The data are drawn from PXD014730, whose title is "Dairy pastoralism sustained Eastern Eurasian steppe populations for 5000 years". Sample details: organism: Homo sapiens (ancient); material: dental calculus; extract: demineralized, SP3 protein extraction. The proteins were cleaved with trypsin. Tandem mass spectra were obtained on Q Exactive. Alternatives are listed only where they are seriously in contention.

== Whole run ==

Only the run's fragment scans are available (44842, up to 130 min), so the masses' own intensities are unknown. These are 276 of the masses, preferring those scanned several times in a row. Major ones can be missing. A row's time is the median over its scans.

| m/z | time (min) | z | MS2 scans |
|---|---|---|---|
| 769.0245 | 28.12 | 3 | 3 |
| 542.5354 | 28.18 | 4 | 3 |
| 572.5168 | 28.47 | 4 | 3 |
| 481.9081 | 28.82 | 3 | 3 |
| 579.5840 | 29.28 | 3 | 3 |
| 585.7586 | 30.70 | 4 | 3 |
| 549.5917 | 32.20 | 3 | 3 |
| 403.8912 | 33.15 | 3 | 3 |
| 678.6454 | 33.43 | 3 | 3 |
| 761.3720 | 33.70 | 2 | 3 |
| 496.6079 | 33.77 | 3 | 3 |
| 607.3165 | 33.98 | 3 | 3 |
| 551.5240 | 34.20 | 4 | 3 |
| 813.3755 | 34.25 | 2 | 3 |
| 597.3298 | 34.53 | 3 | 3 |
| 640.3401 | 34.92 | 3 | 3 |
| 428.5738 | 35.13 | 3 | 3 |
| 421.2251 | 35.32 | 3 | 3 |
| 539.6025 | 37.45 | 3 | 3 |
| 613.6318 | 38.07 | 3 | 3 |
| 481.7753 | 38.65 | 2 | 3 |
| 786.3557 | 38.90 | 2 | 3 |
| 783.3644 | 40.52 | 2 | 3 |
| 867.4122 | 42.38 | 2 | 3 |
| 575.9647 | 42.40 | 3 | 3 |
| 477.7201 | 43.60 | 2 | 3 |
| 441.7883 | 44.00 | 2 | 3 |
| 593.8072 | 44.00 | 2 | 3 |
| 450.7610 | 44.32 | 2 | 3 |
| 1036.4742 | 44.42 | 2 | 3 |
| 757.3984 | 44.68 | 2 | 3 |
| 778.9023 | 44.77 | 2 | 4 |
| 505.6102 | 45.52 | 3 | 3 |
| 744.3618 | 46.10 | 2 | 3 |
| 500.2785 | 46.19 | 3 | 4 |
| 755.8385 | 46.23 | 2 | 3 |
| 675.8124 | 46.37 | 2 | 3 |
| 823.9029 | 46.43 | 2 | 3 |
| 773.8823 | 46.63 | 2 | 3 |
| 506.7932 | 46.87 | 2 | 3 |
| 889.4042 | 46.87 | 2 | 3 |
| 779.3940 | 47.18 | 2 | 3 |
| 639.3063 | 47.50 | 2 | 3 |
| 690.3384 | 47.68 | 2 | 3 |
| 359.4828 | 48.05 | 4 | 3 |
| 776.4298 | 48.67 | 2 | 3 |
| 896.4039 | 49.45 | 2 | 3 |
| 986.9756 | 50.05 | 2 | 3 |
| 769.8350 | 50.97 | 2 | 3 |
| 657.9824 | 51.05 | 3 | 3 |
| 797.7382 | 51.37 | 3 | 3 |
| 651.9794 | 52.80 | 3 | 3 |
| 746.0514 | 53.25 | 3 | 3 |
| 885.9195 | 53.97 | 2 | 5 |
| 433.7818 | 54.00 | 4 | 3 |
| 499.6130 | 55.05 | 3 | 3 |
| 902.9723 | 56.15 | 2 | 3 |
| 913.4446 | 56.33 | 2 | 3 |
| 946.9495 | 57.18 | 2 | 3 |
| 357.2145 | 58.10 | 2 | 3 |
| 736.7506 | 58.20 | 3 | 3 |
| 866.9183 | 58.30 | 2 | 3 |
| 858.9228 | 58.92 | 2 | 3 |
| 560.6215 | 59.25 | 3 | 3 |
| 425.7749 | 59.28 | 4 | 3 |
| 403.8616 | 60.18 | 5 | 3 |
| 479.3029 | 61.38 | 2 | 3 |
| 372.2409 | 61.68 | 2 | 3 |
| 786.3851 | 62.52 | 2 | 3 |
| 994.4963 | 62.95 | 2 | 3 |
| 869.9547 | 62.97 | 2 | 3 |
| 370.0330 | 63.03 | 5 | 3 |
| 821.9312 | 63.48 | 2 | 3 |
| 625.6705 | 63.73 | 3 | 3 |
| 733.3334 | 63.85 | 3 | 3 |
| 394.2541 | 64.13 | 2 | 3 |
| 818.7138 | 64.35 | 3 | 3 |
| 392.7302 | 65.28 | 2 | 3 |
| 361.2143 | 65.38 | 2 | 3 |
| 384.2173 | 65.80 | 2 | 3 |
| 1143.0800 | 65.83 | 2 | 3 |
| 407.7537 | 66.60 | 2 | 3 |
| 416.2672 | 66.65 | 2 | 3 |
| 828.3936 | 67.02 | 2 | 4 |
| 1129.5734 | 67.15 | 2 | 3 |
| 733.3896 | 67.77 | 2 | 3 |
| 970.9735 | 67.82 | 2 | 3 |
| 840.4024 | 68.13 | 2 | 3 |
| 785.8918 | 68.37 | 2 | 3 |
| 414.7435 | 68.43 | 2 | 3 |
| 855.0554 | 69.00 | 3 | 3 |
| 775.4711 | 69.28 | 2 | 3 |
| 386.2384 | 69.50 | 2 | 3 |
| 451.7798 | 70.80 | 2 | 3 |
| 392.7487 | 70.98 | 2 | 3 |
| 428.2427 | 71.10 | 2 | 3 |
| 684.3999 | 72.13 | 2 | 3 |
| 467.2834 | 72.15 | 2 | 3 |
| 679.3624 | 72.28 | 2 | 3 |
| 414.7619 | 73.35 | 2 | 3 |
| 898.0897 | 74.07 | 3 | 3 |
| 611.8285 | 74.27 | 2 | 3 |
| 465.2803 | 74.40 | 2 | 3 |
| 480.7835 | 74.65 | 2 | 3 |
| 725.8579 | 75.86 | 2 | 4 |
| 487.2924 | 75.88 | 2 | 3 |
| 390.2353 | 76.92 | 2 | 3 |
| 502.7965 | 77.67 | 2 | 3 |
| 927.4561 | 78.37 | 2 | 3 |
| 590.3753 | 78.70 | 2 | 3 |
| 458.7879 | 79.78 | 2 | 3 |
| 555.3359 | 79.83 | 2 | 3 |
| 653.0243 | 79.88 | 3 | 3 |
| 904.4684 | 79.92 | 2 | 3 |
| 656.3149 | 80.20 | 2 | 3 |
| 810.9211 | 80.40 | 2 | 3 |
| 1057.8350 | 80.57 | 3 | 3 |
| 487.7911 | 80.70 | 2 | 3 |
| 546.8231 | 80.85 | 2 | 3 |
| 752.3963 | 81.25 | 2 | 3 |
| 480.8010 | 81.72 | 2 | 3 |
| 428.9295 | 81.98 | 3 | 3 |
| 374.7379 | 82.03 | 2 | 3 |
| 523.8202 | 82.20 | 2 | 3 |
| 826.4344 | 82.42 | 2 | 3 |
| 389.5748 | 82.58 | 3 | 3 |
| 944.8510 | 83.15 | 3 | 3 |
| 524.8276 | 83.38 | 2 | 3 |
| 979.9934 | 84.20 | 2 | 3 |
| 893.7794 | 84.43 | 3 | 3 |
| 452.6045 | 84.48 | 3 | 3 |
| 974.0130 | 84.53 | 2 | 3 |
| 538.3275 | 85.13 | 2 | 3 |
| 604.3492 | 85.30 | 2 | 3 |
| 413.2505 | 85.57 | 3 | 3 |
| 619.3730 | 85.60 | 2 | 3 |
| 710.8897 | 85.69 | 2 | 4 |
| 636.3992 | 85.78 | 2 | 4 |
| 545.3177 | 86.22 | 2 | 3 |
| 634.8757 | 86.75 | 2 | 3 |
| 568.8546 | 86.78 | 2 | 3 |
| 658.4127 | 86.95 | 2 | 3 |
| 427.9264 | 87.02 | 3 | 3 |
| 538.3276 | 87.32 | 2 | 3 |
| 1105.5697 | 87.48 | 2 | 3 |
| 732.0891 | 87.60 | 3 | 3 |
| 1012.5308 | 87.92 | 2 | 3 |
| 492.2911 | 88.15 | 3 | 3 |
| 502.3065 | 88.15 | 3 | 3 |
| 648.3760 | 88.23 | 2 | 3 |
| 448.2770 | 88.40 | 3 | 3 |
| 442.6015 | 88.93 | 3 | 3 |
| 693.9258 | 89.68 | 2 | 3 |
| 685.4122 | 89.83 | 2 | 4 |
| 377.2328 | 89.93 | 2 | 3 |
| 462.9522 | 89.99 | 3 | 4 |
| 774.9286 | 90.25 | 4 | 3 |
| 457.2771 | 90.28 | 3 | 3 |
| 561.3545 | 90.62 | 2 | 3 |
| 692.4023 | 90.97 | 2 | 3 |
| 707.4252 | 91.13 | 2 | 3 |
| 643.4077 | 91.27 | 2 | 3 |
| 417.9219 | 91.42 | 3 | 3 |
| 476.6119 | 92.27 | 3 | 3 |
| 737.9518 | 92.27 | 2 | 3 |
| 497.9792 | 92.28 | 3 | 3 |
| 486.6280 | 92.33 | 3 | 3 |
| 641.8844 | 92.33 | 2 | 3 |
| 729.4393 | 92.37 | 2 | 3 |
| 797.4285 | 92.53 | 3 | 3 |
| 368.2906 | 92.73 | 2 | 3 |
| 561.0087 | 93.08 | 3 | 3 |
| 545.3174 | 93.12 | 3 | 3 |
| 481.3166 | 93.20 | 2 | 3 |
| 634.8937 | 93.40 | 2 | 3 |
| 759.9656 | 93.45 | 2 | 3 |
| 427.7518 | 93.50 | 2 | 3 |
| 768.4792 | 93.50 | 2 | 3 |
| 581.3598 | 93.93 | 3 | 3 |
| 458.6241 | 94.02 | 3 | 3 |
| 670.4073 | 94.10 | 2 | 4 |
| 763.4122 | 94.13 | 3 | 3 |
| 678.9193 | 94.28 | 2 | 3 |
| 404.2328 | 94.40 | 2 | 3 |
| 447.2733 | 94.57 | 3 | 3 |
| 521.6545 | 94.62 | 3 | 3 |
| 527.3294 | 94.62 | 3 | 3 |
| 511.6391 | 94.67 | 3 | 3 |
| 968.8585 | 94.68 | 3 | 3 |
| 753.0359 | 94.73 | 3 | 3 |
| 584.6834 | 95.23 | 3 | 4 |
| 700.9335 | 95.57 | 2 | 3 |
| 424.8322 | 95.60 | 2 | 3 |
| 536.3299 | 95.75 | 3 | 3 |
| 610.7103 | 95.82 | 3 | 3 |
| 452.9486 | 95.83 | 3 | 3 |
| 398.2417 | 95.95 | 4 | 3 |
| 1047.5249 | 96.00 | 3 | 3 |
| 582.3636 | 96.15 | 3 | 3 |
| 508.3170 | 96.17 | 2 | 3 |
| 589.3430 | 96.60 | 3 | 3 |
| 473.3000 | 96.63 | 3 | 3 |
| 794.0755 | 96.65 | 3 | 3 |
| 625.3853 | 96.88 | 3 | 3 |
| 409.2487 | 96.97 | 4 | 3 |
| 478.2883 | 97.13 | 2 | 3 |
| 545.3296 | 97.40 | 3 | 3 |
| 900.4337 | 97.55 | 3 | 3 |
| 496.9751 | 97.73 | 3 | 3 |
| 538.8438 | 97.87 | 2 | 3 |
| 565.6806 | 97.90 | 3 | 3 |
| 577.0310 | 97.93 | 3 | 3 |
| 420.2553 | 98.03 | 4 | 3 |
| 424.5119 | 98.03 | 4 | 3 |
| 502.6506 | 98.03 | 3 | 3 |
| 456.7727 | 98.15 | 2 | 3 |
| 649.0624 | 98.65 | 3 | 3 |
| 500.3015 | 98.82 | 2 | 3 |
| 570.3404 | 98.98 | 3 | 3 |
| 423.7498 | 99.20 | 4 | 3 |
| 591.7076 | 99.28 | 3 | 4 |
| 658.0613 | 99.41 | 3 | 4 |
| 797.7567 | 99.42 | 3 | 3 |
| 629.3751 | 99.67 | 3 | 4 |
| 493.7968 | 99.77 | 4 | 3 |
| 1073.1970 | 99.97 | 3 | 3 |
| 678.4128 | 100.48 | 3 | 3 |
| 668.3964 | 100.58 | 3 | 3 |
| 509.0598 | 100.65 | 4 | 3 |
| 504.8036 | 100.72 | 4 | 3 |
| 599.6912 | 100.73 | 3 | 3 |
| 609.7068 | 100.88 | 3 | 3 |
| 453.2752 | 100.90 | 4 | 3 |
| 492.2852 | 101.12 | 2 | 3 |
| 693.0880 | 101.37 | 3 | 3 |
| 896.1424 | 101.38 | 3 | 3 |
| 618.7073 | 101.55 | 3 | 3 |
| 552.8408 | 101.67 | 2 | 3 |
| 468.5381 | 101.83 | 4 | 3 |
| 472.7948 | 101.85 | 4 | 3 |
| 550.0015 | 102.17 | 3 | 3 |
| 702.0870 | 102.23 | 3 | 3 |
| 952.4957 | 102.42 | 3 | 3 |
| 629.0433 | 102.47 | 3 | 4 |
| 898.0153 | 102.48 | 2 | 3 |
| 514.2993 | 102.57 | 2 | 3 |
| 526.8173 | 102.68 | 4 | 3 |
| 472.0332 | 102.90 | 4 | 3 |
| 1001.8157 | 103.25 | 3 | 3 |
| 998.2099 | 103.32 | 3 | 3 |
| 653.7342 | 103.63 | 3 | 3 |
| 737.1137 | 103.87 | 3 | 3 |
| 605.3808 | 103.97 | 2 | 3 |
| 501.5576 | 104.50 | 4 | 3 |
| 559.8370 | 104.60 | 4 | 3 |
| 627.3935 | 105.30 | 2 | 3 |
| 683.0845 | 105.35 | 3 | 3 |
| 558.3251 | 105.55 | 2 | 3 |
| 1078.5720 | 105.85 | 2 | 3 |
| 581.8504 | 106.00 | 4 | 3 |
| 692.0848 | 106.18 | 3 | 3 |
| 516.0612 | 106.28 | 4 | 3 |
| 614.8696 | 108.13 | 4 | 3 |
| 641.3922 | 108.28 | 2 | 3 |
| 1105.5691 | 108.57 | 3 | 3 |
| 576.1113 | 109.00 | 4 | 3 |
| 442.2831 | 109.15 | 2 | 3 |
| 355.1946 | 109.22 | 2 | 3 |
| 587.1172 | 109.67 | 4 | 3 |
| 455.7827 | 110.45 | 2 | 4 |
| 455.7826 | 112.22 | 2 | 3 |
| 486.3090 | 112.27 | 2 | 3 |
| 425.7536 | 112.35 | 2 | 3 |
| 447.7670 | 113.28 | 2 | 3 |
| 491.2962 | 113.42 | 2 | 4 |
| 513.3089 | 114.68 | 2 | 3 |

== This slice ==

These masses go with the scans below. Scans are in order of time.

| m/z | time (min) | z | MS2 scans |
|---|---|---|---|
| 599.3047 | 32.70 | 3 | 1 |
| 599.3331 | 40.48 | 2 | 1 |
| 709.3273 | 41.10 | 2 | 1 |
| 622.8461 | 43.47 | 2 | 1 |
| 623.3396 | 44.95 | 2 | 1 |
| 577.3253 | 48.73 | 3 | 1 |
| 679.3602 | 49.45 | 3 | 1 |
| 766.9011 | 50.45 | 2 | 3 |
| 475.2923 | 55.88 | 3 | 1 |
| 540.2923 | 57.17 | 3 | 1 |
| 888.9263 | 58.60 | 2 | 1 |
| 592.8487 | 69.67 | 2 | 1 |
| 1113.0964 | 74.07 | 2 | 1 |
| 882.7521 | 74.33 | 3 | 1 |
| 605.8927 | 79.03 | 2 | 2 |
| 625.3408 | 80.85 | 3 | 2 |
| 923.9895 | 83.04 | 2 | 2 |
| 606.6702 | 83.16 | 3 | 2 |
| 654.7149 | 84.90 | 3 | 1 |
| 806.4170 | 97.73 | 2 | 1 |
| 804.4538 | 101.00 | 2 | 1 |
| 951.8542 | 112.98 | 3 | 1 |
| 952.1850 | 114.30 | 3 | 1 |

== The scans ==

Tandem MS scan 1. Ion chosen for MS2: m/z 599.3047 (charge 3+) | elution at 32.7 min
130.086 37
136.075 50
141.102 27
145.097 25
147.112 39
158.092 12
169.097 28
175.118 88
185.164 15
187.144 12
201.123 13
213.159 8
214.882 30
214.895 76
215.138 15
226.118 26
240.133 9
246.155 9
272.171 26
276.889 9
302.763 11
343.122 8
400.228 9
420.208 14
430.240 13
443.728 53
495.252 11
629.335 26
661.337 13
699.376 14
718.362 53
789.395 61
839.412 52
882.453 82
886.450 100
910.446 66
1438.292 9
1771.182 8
Suggested sequence: GTRPGAGGGAGAPAGGGFGPAR
Posterior probability: 90%
Fragment ions: 141.102 is int. AP-CO | 158.092 is b3++ | 169.097 is int. AP | 175.118 is y1+ | 226.118 is int. PGA | 240.133 is int. APA | 246.155 is y2+ | 400.228 is y4+ | 420.208 is b11++ | 443.728 is y10++ | 495.252 is b13-H2O++ | 661.337 is y7+ | 718.362 is y8+ | 789.395 is y9+ | 839.412 is b11+ | 882.453 is a12+ | 886.450 is y10+ | 910.446 is b12+

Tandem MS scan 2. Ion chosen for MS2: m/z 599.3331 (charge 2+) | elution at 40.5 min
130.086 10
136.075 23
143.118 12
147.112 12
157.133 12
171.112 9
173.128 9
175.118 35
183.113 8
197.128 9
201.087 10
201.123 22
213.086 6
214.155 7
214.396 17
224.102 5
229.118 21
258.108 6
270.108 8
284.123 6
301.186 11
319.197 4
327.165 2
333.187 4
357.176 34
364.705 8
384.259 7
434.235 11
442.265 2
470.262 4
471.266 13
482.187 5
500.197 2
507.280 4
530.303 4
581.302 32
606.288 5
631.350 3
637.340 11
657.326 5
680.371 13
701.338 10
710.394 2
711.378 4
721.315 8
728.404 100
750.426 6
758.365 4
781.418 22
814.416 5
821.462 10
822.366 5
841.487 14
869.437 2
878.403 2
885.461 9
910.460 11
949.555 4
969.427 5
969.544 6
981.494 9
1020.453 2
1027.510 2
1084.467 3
Suggested sequence: VEQLPTGAAVGR
Posterior probability: 95%
Fragment ions: 175.118 is y1+ | 201.123 is a2+ | 229.118 is b2+ | 327.165 is int. PTGA | 357.176 is b3+ | 364.705 is y8++ | 442.265 is a4+ | 470.262 is b4+ | 530.303 is y6+ | 631.350 is y7+ | 710.394 is y8-H2O+ | 711.378 is y8-NH3+ | 728.404 is y8+ | 841.487 is y9+ | 969.544 is y10+

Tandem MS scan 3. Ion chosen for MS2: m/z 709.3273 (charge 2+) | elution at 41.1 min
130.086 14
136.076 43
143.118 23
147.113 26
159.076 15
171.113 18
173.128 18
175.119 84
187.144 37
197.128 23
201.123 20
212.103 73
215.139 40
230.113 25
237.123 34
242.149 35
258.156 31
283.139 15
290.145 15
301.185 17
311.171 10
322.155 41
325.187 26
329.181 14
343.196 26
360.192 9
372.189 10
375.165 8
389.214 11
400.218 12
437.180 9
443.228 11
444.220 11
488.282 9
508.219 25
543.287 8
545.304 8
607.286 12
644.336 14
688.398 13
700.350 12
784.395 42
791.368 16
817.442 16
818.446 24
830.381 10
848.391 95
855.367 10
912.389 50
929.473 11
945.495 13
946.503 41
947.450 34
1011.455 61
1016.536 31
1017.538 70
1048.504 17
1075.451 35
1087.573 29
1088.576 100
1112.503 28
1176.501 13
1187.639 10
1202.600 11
Suggested sequence: GALTYGM(+15.99)TVADM(+15.99)R
Posterior probability: 99%
Fragment ions: 136.076 is imm Y | 175.119 is y1+ | 242.149 is b3+ | 258.156 is y2-CH4SO+ | 322.155 is y2+ | 325.187 is b4-H2O+ | 343.196 is b4+ | 437.180 is y3+ | 444.220 is y4-CH4SO+ | 508.219 is y4+ | 543.287 is y5-CH4SO+ | 607.286 is y5+ | 644.336 is y6-CH4SO+ | 791.368 is y7-CH4SO+ | 848.391 is y8-CH4SO+ | 855.367 is y7+ | 912.389 is y8+ | 1011.455 is y9-CH4SO+ | 1075.451 is y9+ | 1112.503 is y10-CH4SO+ | 1176.501 is y10+

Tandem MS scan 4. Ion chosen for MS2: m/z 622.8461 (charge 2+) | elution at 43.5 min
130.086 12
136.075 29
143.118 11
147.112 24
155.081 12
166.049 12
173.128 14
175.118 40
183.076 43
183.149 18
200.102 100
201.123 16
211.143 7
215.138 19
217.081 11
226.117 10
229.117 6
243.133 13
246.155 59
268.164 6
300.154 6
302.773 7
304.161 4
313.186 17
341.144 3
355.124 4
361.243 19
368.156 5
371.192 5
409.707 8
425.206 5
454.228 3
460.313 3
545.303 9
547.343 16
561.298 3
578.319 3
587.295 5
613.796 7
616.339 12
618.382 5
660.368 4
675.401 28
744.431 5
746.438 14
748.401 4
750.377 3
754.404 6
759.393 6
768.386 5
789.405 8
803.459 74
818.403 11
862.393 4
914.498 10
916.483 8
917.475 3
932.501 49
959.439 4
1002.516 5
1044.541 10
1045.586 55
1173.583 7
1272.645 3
Suggested sequence: AQLEGAGATVSLK
Posterior probability: 99%
Fragment ions: 130.086 is y1-NH3+ | 147.112 is y1+ | 173.128 is int. TV-CO | 183.076 is b2-NH3+ | 200.102 is b2+ | 201.123 is int. TV | 215.138 is int. LE-CO | 243.133 is int. LE | 300.154 is int. LEG | 313.186 is b3+ | 371.192 is int. QLE | 547.343 is y5+ | 578.319 is y12-H2O++ | 618.382 is y6+ | 675.401 is y7+ | 746.438 is y8+ | 803.459 is y9+ | 914.498 is y10-H2O+ | 932.501 is y10+ | 1045.586 is y11+

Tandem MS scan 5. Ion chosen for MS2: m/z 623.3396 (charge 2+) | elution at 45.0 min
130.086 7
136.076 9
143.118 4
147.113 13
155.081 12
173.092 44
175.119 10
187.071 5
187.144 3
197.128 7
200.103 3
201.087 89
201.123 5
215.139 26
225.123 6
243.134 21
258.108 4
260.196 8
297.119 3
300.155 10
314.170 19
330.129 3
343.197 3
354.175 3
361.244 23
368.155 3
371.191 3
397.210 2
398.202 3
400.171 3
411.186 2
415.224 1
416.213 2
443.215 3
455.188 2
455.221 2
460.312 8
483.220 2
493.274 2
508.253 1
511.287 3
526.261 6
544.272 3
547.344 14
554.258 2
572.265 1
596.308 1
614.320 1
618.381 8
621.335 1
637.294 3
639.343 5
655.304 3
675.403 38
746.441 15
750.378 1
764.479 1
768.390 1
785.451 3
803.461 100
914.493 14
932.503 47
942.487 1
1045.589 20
Relative to scan 4, this peptide measures about 0.99 Da heavier. Recurring here: that scan's y1+, y5+, y6+, y7+, y8+, y9+, y10+ and y11+. Shifted by that mass: that scan's b2+ to 201.087, b3+ to 314.170.
Suggested sequence: AQ(+0.98)LEGAGATVSLK
Posterior probability: 98%
Fragment ions: 130.086 is y1-NH3+ | 147.113 is y1+ | 173.092 is a2+ | 187.071 is int. EG | 200.103 is int. AGA | 201.087 is b2+ | 201.123 is int. TV | 215.139 is int. Q(+0.98)L-CO | 243.134 is int. Q(+0.98)L | 258.108 is int. EGA | 260.196 is y2+ | 300.155 is int. LEG | 314.170 is b3+ | 371.191 is int. LEGA | 443.215 is b4+ | 547.344 is y5+ | 618.381 is y6+ | 675.403 is y7+ | 746.441 is y8+ | 785.451 is y9-H2O+ | 803.461 is y9+ | 914.493 is y10-H2O+ | 932.503 is y10+ | 1045.589 is y11+

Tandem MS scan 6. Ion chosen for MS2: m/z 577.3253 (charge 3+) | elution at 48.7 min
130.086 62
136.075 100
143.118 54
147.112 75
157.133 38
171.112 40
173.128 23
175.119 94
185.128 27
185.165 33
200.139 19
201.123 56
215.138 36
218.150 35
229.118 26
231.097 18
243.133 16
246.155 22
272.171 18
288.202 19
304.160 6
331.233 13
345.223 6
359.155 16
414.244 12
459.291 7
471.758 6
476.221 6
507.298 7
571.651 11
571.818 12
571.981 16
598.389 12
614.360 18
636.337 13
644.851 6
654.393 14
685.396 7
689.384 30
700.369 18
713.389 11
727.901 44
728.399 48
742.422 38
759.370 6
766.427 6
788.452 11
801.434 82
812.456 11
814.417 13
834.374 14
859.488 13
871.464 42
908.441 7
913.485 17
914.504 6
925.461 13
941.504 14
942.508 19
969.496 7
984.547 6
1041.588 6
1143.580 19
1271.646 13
Suggested sequence: QFGDKLPAAITEQLAK
Posterior probability: 99%
Fragment ions: 130.086 is y1-NH3+ | 147.112 is y1+ | 200.139 is y2-H2O+ | 201.123 is y2-NH3+ | 218.150 is y2+ | 331.233 is y3+ | 359.155 is int. TEQ | 459.291 is y4+ | 571.651 is prec-NH3+++ | 571.818 is b11++ | 571.981 is prec-NH3+++ iso1 | 636.337 is b12++ | 689.384 is y6+ | 700.369 is b13++ | 727.901 is y14++ | 728.399 is y14++ iso1 | 801.434 is y15++ | 1041.588 is b10+ | 1271.646 is b12+

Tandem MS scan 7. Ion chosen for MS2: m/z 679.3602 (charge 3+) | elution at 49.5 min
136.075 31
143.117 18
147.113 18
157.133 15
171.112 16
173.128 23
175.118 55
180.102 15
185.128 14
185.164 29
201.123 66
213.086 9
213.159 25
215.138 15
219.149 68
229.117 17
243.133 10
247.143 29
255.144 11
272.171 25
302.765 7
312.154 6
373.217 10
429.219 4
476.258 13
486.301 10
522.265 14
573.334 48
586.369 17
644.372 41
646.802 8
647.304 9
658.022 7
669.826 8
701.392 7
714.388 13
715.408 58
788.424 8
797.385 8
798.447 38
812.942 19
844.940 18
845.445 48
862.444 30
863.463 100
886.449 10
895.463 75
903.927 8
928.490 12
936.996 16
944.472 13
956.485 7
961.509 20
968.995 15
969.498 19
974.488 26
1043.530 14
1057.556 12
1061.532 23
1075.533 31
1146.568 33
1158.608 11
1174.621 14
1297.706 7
Suggested sequence: VFTGNRPTTSIM(+15.99)AASLTPR
Posterior probability: 99%
Fragment ions: 173.128 is int. SI-CO | 175.118 is y1+ | 201.123 is int. SI | 215.138 is int. LT | 219.149 is a2+ | 247.143 is b2+ | 255.144 is y2-NH3+ | 272.171 is y2+ | 373.217 is y3+ | 429.219 is int. TGNR | 486.301 is y4+ | 522.265 is b10-H2O++ | 573.334 is y5+ | 644.372 is y6+ | 647.304 is int. PTTSIM(+15.99) | 658.022 is prec-CH4SO+++ | 715.408 is y7+ | 798.447 is y8-CH4SO+ | 812.942 is y16-CH4SO++ | 844.940 is y16++ | 862.444 is y8+ | 863.463 is y17-CH4SO++ | 886.449 is y17-H2O++ | 895.463 is y17++ | 936.996 is y18-CH4SO++ | 956.485 is b9-H2O+ | 968.995 is y18++ | 969.498 is y18++ iso1 | 1043.530 is b10-H2O+ | 1061.532 is b10+ | 1174.621 is b11+ | 1297.706 is y13-CH4SO+

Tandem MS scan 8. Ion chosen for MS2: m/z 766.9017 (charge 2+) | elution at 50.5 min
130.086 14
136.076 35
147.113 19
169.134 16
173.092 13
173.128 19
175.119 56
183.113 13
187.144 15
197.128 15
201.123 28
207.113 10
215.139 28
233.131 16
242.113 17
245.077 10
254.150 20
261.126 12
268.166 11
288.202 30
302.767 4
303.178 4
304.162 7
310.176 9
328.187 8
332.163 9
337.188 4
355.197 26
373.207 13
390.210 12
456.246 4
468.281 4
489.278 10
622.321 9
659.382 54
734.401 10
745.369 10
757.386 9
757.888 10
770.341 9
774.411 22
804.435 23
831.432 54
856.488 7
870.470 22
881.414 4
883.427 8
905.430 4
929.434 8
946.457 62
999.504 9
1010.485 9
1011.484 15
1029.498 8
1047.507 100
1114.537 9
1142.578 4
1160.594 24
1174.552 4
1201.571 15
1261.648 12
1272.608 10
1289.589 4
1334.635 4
Suggested sequence: LSATLTDGDGLVQSR
Posterior probability: 98%
Fragment ions: 173.092 is int. AT | 173.128 is a2+ | 175.119 is y1+ | 183.113 is b2-H2O+ | 187.144 is int. TL-CO | 197.128 is int. TL-H2O | 201.123 is b2+ | 215.139 is int. TL | 254.150 is b3-H2O+ | 355.197 is b4-H2O+ | 373.207 is b4+ | 390.210 is y3+ | 468.281 is b5-H2O+ | 489.278 is y4+ | 622.321 is y12-H2O++ | 659.382 is y6+ | 757.386 is y7-NH3+ | 757.888 is prec-H2O++ | 774.411 is y7+ | 831.432 is y8+ | 929.434 is y9-NH3+ | 946.457 is y9+ | 1029.498 is y10-H2O+ | 1047.507 is y10+ | 1142.578 is y11-H2O+ | 1160.594 is y11+ | 1261.648 is y12+

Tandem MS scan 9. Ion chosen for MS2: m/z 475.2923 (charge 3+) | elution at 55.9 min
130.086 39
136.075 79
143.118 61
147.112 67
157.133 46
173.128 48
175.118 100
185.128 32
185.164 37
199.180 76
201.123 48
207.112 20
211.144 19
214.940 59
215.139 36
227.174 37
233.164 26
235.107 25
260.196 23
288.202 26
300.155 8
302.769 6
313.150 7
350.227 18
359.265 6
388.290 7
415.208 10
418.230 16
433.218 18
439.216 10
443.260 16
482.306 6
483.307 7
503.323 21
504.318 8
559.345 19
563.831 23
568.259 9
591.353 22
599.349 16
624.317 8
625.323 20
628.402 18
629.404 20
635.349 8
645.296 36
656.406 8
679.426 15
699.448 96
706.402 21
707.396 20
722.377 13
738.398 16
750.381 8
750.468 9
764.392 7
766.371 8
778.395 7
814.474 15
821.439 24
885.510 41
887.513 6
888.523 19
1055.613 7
Suggested sequence: LLAAGIADPVKVTR
Posterior probability: 99%
Fragment ions: 175.118 is y1+ | 199.180 is a2+ | 227.174 is b2+ | 300.155 is int. IAD | 350.227 is y6++ | 443.260 is y8++ | 503.323 is y4+ | 563.831 is y11++ | 599.349 is y12++ | 699.448 is y6+ | 814.474 is y7+ | 885.510 is y8+ | 1055.613 is y10+

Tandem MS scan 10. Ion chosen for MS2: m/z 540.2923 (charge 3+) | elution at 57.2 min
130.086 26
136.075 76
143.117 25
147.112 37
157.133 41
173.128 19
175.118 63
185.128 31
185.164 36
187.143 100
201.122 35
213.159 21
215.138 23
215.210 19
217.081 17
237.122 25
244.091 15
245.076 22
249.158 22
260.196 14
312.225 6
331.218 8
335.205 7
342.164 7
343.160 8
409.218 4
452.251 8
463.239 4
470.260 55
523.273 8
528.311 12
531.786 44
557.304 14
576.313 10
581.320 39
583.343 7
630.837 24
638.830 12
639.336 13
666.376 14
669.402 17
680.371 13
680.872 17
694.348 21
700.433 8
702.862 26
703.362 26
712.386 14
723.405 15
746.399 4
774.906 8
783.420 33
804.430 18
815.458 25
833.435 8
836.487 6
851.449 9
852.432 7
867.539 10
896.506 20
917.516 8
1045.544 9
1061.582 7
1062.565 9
Suggested sequence: TIQDVPLSFASERR
Posterior probability: 99%
Fragment ions: 175.118 is y1+ | 187.143 is a2+ | 215.138 is b2+ | 331.218 is y2+ | 343.160 is int. QDV | 523.273 is y9-NH3++ | 531.786 is y9++ | 581.320 is y10++ | 638.830 is y11++ | 639.336 is y11++ iso1 | 694.348 is y12-NH3++ | 702.862 is y12++ | 703.362 is y12++ iso1 | 852.432 is y7+ | 1045.544 is y9-NH3+ | 1062.565 is y9+

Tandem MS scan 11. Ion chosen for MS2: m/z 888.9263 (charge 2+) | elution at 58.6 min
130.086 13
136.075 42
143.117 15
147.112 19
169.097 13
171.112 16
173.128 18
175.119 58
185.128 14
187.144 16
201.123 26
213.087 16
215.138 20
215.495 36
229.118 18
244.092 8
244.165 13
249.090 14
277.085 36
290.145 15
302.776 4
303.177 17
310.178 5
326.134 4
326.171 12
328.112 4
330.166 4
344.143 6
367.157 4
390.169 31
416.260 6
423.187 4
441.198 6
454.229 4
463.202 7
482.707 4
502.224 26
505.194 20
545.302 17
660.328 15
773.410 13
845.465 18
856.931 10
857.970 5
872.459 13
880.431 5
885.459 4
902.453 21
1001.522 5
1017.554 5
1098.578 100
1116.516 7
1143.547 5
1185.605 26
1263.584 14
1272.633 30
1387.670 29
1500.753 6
Suggested sequence: M(+15.99)ELDSSPVEIDELQR
Posterior probability: 99%
Fragment ions: 175.119 is y1+ | 201.123 is int. LD-CO | 213.087 is b2-CH4SO+ | 229.118 is int. LD | 249.090 is a2+ | 277.085 is b2+ | 303.177 is y2+ | 326.171 is b3-CH4SO+ | 390.169 is b3+ | 416.260 is y3+ | 441.198 is b4-CH4SO+ | 505.194 is b4+ | 545.302 is y4+ | 660.328 is y5+ | 773.410 is y6+ | 902.453 is y7+ | 1001.522 is y8+ | 1098.578 is y9+ | 1185.605 is y10+ | 1272.633 is y11+ | 1387.670 is y12+ | 1500.753 is y13+

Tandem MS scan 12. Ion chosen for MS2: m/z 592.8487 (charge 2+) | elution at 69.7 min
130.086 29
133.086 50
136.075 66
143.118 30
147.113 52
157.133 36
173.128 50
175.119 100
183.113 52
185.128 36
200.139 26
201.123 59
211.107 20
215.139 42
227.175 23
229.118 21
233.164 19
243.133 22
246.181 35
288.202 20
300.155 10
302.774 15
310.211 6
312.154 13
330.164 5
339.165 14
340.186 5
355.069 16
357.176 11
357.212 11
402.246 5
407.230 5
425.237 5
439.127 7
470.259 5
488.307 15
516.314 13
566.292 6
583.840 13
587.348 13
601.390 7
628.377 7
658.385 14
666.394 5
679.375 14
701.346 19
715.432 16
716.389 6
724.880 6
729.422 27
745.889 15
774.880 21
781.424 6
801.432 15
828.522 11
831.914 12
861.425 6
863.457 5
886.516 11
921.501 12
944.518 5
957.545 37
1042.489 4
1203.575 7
Suggested sequence: Q(+0.98)VQLNILEVK
Posterior probability: 90%
Other contenders: QVQ(+0.98)LNILEVK (prob. 5%)
The peaks do not settle the modification site.
Fragment ions for the leading candidate: 130.086 is y1-NH3+ | 147.113 is y1+ | 201.123 is a2+ | 211.107 is b2-H2O+ | 229.118 is b2+ | 246.181 is y2+ | 339.165 is b3-H2O+ | 357.176 is b3+ | 357.212 is y3-H2O+ | 470.259 is b4+ | 488.307 is y4+ | 566.292 is b5-H2O+ | 583.840 is prec-H2O++ | 601.390 is y5+ | 679.375 is b6-H2O+ | 715.432 is y6+ | 828.522 is y7+ | 921.501 is b8-H2O+

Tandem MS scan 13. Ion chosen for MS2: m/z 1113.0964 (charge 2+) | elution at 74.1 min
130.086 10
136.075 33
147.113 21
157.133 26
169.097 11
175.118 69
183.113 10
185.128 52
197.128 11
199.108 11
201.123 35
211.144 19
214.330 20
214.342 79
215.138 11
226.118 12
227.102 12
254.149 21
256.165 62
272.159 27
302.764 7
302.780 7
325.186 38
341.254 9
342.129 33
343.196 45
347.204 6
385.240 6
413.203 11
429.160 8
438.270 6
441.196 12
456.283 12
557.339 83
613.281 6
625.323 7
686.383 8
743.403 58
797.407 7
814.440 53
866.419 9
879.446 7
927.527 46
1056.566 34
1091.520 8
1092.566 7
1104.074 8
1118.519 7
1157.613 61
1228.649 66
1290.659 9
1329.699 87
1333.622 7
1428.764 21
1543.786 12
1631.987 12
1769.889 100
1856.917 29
Suggested sequence: LAALSPEDVTATELAGEPITAR
Posterior probability: 90%
Fragment ions: 157.133 is a2+ | 175.118 is y1+ | 183.113 is int. LS-H2O | 185.128 is b2+ | 197.128 is int. IT-H2O | 199.108 is int. PE-CO | 201.123 is int. LS | 211.144 is int. PI | 215.138 is int. IT | 227.102 is int. PE | 254.149 is int. ALS-H2O | 256.165 is b3+ | 272.159 is int. ALS | 342.129 is int. PED | 343.196 is int. AALS | 347.204 is y3+ | 429.160 is int. SPED | 438.270 is b5-H2O+ | 441.196 is int. PEDV | 456.283 is b5+ | 557.339 is y5+ | 613.281 is int. PEDVTA | 686.383 is y6+ | 743.403 is y7+ | 797.407 is b8+ | 814.440 is y8+ | 927.527 is y9+ | 1056.566 is y10+ | 1104.074 is prec-H2O++ | 1157.613 is y11+ | 1228.649 is y12+ | 1329.699 is y13+ | 1428.764 is y14+ | 1543.786 is y15+ | 1769.889 is y17+ | 1856.917 is y18+

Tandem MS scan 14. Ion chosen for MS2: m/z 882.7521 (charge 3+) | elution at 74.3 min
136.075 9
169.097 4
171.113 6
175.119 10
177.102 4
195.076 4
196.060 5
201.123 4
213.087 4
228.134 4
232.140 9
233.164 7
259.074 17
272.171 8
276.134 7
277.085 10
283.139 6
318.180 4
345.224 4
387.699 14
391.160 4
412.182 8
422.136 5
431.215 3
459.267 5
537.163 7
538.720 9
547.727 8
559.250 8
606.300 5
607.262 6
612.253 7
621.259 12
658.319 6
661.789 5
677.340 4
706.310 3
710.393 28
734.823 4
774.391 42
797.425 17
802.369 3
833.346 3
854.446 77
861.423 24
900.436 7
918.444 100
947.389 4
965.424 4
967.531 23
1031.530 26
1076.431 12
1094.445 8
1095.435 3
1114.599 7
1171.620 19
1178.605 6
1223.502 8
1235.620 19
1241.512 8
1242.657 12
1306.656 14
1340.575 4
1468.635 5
Suggested sequence: EM(+15.99)YDKPANEFVAGFIGSPAM(+15.99)NLGR
Posterior probability: 99%
Fragment ions: 136.075 is imm Y | 169.097 is int. PA | 171.113 is int. VA | 175.119 is y1+ | 213.087 is b2-CH4SO+ | 228.134 is int. NL | 232.140 is y2+ | 259.074 is b2-H2O+ | 276.134 is int. AGF | 277.085 is b2+ | 283.139 is int. PAN | 318.180 is int. FVA | 345.224 is y3+ | 387.699 is y7++ | 391.160 is int. NEF | 412.182 is int. PANE | 422.136 is b3-H2O+ | 431.215 is y8++ | 459.267 is y4+ | 537.163 is b4-H2O+ | 538.720 is b9-H2O++ | 547.727 is b9++ | 559.250 is int. PANEF | 606.300 is y5+ | 612.253 is b10-H2O++ | 621.259 is b10++ | 658.319 is int. PANEFV | 661.789 is b11-H2O++ | 677.340 is y6+ | 706.310 is b12++ | 710.393 is y7-CH4SO+ | 734.823 is b13++ | 774.391 is y7+ | 797.425 is y8-CH4SO+ | 833.346 is b7-H2O+ | 854.446 is y9-CH4SO+ | 861.423 is y8+ | 900.436 is y9-H2O+ | 918.444 is y9+ | 947.389 is b8-H2O+ | 967.531 is y10-CH4SO+ | 1031.530 is y10+ | 1076.431 is b9-H2O+ | 1094.445 is b9+ | 1114.599 is y11-CH4SO+ | 1171.620 is y12-CH4SO+ | 1178.605 is y11+ | 1223.502 is b10-H2O+ | 1235.620 is y12+ | 1241.512 is b10+ | 1242.657 is y13-CH4SO+ | 1306.656 is y13+ | 1340.575 is b11+ | 1468.635 is b13+

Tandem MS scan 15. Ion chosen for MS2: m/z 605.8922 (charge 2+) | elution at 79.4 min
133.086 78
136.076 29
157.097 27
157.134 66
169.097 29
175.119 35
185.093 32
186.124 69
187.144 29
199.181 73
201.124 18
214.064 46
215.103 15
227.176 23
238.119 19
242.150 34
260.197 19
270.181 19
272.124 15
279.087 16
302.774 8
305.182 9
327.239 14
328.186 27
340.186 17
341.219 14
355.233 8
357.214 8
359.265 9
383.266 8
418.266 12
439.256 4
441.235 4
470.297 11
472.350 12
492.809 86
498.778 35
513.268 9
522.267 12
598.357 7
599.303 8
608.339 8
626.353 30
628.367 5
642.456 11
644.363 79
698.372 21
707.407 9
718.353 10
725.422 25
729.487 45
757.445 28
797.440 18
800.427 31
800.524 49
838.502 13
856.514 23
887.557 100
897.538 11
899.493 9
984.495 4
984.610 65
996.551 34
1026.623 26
Suggested sequence: LLPSASGLLVLK
Posterior probability: 99%
Fragment ions: 199.181 is a2+ | 227.176 is b2+ | 260.197 is y2+ | 359.265 is y3+ | 383.266 is int. GLLV | 472.350 is y4+ | 492.809 is y10++ | 513.268 is int. PSASGL | 598.357 is a7+ | 608.339 is b7-H2O+ | 626.353 is b7+ | 642.456 is y6+ | 729.487 is y7+ | 800.524 is y8+ | 887.557 is y9+ | 984.610 is y10+

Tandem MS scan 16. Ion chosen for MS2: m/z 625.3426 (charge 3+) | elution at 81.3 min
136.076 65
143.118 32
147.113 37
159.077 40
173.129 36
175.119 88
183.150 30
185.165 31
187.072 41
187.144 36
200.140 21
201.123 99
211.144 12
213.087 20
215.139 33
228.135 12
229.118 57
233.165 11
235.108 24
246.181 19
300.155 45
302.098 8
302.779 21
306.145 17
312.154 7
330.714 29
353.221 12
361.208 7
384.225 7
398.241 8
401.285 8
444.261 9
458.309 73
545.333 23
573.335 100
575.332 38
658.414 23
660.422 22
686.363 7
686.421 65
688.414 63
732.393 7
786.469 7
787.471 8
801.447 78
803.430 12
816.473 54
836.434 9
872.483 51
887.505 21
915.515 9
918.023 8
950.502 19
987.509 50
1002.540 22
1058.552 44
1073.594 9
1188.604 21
Suggested sequence: TLRGFLQADADLDALVR
Posterior probability: 99%
Fragment ions: 159.077 is int. AD-CO | 175.119 is y1+ | 187.072 is int. AD | 187.144 is a2+ | 201.123 is int. DL-CO | 215.139 is b2+ | 229.118 is int. DL | 300.155 is int. ADL | 302.098 is int. DAD | 444.261 is b8++ | 458.309 is y4+ | 573.335 is y5+ | 575.332 is b5+ | 660.422 is a6+ | 686.421 is y6+ | 688.414 is b6+ | 801.447 is y7+ | 816.473 is b7+ | 872.483 is y8+ | 887.505 is b8+ | 987.509 is y9+ | 1002.540 is b9+ | 1058.552 is y10+ | 1188.604 is b11+

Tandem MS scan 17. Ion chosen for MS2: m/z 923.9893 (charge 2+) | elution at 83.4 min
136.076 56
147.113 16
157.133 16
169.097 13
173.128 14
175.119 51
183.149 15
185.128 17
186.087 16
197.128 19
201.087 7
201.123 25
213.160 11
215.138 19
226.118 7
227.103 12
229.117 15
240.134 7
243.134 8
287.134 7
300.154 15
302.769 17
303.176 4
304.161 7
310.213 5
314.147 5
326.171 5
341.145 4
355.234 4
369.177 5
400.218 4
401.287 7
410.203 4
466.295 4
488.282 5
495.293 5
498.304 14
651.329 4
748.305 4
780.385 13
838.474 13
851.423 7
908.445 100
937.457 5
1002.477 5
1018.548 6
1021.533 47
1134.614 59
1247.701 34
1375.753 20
Suggested sequence: GQTGQQLLIGAYQ(+0.98)ALER
Posterior probability: 98%
Fragment ions: 136.076 is imm Y | 157.133 is int. AL-CO | 175.119 is y1+ | 185.128 is int. AL | 186.087 is b2+ | 201.087 is int. Q(+0.98)A | 215.138 is int. LE-CO | 243.134 is int. LE | 287.134 is b3+ | 304.161 is y2+ | 314.147 is int. GQQ | 355.234 is int. QLL | 400.218 is y3-NH3+ | 488.282 is y4+ | 780.385 is y6+ | 851.423 is y7+ | 908.445 is y8+ | 1021.533 is y9+ | 1134.614 is y10+ | 1247.701 is y11+ | 1375.753 is y12+

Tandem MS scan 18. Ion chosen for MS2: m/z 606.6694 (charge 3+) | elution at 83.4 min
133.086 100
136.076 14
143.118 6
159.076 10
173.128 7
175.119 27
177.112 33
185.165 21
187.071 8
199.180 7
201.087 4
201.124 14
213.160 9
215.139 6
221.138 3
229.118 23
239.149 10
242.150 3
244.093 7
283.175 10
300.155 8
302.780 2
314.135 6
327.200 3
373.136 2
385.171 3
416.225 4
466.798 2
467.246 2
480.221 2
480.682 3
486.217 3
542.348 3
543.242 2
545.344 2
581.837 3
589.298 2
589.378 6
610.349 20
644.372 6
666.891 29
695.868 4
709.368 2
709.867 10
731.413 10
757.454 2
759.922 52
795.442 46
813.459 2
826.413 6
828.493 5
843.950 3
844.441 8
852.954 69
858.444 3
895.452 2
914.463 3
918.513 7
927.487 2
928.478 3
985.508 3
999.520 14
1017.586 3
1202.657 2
Suggested sequence: LDAGELGQVYQVLTRR
Posterior probability: 99%
Fragment ions: 136.076 is imm Y | 159.076 is int. DA-CO | 175.119 is y1+ | 185.165 is int. VL-CO | 187.071 is int. DA | 201.124 is a2+ | 213.160 is int. VL | 215.139 is int. LT | 229.118 is b2+ | 244.093 is int. DAG | 300.155 is b3+ | 373.136 is int. DAGE | 486.217 is b5+ | 581.837 is y9++ | 610.349 is y10++ | 666.891 is y11++ | 731.413 is y12++ | 759.922 is y13++ | 795.442 is y14++ | 843.950 is y15-H2O++ | 844.441 is y15-NH3++ | 852.954 is y15++ | 918.513 is y7-NH3+ | 1017.586 is y8-NH3+ | 1202.657 is y10-NH3+

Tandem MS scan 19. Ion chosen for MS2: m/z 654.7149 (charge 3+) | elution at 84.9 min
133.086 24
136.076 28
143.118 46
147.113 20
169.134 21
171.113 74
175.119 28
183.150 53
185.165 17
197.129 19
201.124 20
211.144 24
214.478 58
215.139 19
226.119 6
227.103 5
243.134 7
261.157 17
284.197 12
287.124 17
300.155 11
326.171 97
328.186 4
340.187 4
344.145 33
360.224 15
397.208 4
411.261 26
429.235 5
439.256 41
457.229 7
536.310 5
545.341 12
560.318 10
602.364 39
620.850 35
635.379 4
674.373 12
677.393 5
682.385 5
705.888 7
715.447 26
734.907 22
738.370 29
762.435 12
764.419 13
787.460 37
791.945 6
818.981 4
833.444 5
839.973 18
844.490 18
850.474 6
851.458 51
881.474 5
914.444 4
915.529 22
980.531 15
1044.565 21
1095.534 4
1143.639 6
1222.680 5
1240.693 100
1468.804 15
Suggested sequence: unknown

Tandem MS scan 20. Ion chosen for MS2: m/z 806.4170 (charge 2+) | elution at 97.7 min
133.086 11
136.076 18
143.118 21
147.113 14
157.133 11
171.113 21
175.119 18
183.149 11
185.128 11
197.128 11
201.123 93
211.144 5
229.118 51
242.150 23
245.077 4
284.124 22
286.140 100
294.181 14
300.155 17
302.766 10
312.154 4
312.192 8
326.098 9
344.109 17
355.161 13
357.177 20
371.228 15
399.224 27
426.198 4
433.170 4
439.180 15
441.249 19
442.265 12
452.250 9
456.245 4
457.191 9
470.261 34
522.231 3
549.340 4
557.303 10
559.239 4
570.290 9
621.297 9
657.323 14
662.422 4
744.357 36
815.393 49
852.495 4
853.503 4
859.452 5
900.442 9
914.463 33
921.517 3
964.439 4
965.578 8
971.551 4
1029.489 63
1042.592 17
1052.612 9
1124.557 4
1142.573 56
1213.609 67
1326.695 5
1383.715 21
Suggested sequence: DIGLALDVASSEFFK
Posterior probability: 99%
Fragment ions: 143.118 is int. IG-CO | 147.113 is y1+ | 157.133 is int. LA-CO | 171.113 is int. IG | 185.128 is int. LA | 201.123 is a2+ | 229.118 is b2+ | 242.150 is int. GLA | 286.140 is b3+ | 294.181 is y2+ | 300.155 is int. ALD | 371.228 is a4+ | 399.224 is b4+ | 441.249 is y3+ | 442.265 is a5+ | 452.250 is b5-H2O+ | 470.261 is b5+ | 570.290 is y4+ | 657.323 is y5+ | 744.357 is y6+ | 815.393 is y7+ | 914.463 is y8+ | 1029.489 is y9+ | 1124.557 is y10-H2O+ | 1142.573 is y10+ | 1213.609 is y11+ | 1326.695 is y12+ | 1383.715 is y13+

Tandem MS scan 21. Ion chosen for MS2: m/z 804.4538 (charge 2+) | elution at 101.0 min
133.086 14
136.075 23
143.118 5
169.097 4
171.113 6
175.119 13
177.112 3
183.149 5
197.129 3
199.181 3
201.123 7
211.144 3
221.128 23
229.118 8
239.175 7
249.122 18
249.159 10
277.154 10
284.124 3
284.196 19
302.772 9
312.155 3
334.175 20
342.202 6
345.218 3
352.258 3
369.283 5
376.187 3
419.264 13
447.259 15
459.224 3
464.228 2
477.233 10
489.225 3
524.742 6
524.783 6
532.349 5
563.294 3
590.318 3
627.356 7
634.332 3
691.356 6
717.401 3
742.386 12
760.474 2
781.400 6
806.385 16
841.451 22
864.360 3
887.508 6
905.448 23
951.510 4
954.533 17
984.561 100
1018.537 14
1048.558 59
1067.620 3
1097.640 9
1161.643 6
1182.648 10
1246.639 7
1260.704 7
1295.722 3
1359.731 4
Suggested sequence: LGIYLPGLFALQM(+15.99)R
Posterior probability: 99%
Fragment ions: 136.075 is imm Y | 143.118 is a2+ | 171.113 is b2+ | 175.119 is y1+ | 284.196 is b3+ | 334.175 is int. GIY | 419.264 is a4+ | 447.259 is b4+ | 524.783 is y9++ | 563.294 is y4+ | 634.332 is y5+ | 717.401 is y6-CH4SO+ | 781.400 is y6+ | 887.508 is y8-CH4SO+ | 951.510 is y8+ | 984.561 is y9-CH4SO+ | 1048.558 is y9+ | 1097.640 is y10-CH4SO+ | 1161.643 is y10+ | 1260.704 is y11-CH4SO+

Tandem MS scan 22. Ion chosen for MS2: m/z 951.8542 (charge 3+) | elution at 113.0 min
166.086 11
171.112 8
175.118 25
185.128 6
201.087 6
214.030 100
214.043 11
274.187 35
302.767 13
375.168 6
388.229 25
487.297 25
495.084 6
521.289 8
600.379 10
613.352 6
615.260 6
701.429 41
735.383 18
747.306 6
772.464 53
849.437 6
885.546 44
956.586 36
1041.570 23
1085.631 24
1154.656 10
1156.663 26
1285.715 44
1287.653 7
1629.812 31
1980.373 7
Suggested sequence: VM(+15.99)QSGKPLAIIAEDVEAEALATLVVNR
Posterior probability: 99%
Fragment ions: 175.118 is y1+ | 185.128 is int. LA | 201.087 is int. AE | 375.168 is b3+ | 388.229 is y3+ | 487.297 is y4+ | 521.289 is b10++ | 600.379 is y5+ | 613.352 is b12++ | 701.429 is y6+ | 735.383 is b14++ | 772.464 is y7+ | 849.437 is b16++ | 885.546 is y8+ | 956.586 is y9+ | 1041.570 is b10+ | 1085.631 is y10+ | 1154.656 is b11+ | 1156.663 is y11+ | 1285.715 is y12+

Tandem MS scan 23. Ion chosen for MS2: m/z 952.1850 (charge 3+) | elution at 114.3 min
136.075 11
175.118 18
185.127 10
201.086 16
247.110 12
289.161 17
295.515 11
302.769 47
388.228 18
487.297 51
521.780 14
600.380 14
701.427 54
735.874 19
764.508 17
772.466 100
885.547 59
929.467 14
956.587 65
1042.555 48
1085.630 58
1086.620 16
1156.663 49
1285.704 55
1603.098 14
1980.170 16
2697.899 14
Against scan 22, this peptide measures about 0.99 Da heavier. Recurring here: scan 22's y5+, y6+, y7+, y8+, y9+, y10+, y11+ and y12+. Moved by the same mass, divided by the ion's charge: that scan's b10+ to 1042.555, b10++ to 521.780, b14++ to 735.874.
Suggested sequence: VM(+15.99)Q(+0.98)SGKPLAIIAEDVEAEALATLVVNR
Posterior probability: 85%
Fragment ions: 175.118 is y1+ | 185.127 is int. LA | 201.086 is int. AE | 247.110 is b2+ | 289.161 is y2+ | 388.228 is y3+ | 487.297 is y4+ | 521.780 is b10++ | 600.380 is y5+ | 701.427 is y6+ | 735.874 is b14++ | 772.466 is y7+ | 885.547 is y8+ | 929.467 is b9+ | 956.587 is y9+ | 1042.555 is b10+ | 1085.630 is y10+ | 1156.663 is y11+ | 1285.704 is y12+

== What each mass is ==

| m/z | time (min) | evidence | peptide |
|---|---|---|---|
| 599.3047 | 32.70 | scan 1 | GTRPGAGGGAGAPAGGGFGPAR |
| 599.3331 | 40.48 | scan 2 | VEQLPTGAAVGR |
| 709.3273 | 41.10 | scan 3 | GALTYGM(+15.99)TVADM(+15.99)R |
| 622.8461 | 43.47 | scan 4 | AQLEGAGATVSLK |
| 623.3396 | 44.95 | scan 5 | AQ(+0.98)LEGAGATVSLK |
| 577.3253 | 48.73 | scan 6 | QFGDKLPAAITEQLAK |
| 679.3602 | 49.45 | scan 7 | VFTGNRPTTSIM(+15.99)AASLTPR |
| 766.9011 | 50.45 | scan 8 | LSATLTDGDGLVQSR |
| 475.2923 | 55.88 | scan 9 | LLAAGIADPVKVTR |
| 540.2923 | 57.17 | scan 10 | TIQDVPLSFASERR |
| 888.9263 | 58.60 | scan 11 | M(+15.99)ELDSSPVEIDELQR |
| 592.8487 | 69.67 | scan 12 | Q(+0.98)VQLNILEVK (site uncertain) |
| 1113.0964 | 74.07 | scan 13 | LAALSPEDVTATELAGEPITAR |
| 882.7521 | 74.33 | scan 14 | EM(+15.99)YDKPANEFVAGFIGSPAM(+15.99)NLGR |
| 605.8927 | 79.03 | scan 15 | LLPSASGLLVLK |
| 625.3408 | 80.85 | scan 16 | TLRGFLQADADLDALVR |
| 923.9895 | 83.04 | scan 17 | GQTGQQLLIGAYQ(+0.98)ALER |
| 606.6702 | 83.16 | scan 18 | LDAGELGQVYQVLTRR |
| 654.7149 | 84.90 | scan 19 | no label |
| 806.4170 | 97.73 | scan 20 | DIGLALDVASSEFFK |
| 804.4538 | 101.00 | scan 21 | LGIYLPGLFALQM(+15.99)R |
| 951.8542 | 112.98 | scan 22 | VM(+15.99)QSGKPLAIIAEDVEAEALATLVVNR |
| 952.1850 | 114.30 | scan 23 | VM(+15.99)Q(+0.98)SGKPLAIIAEDVEAEALATLVVNR |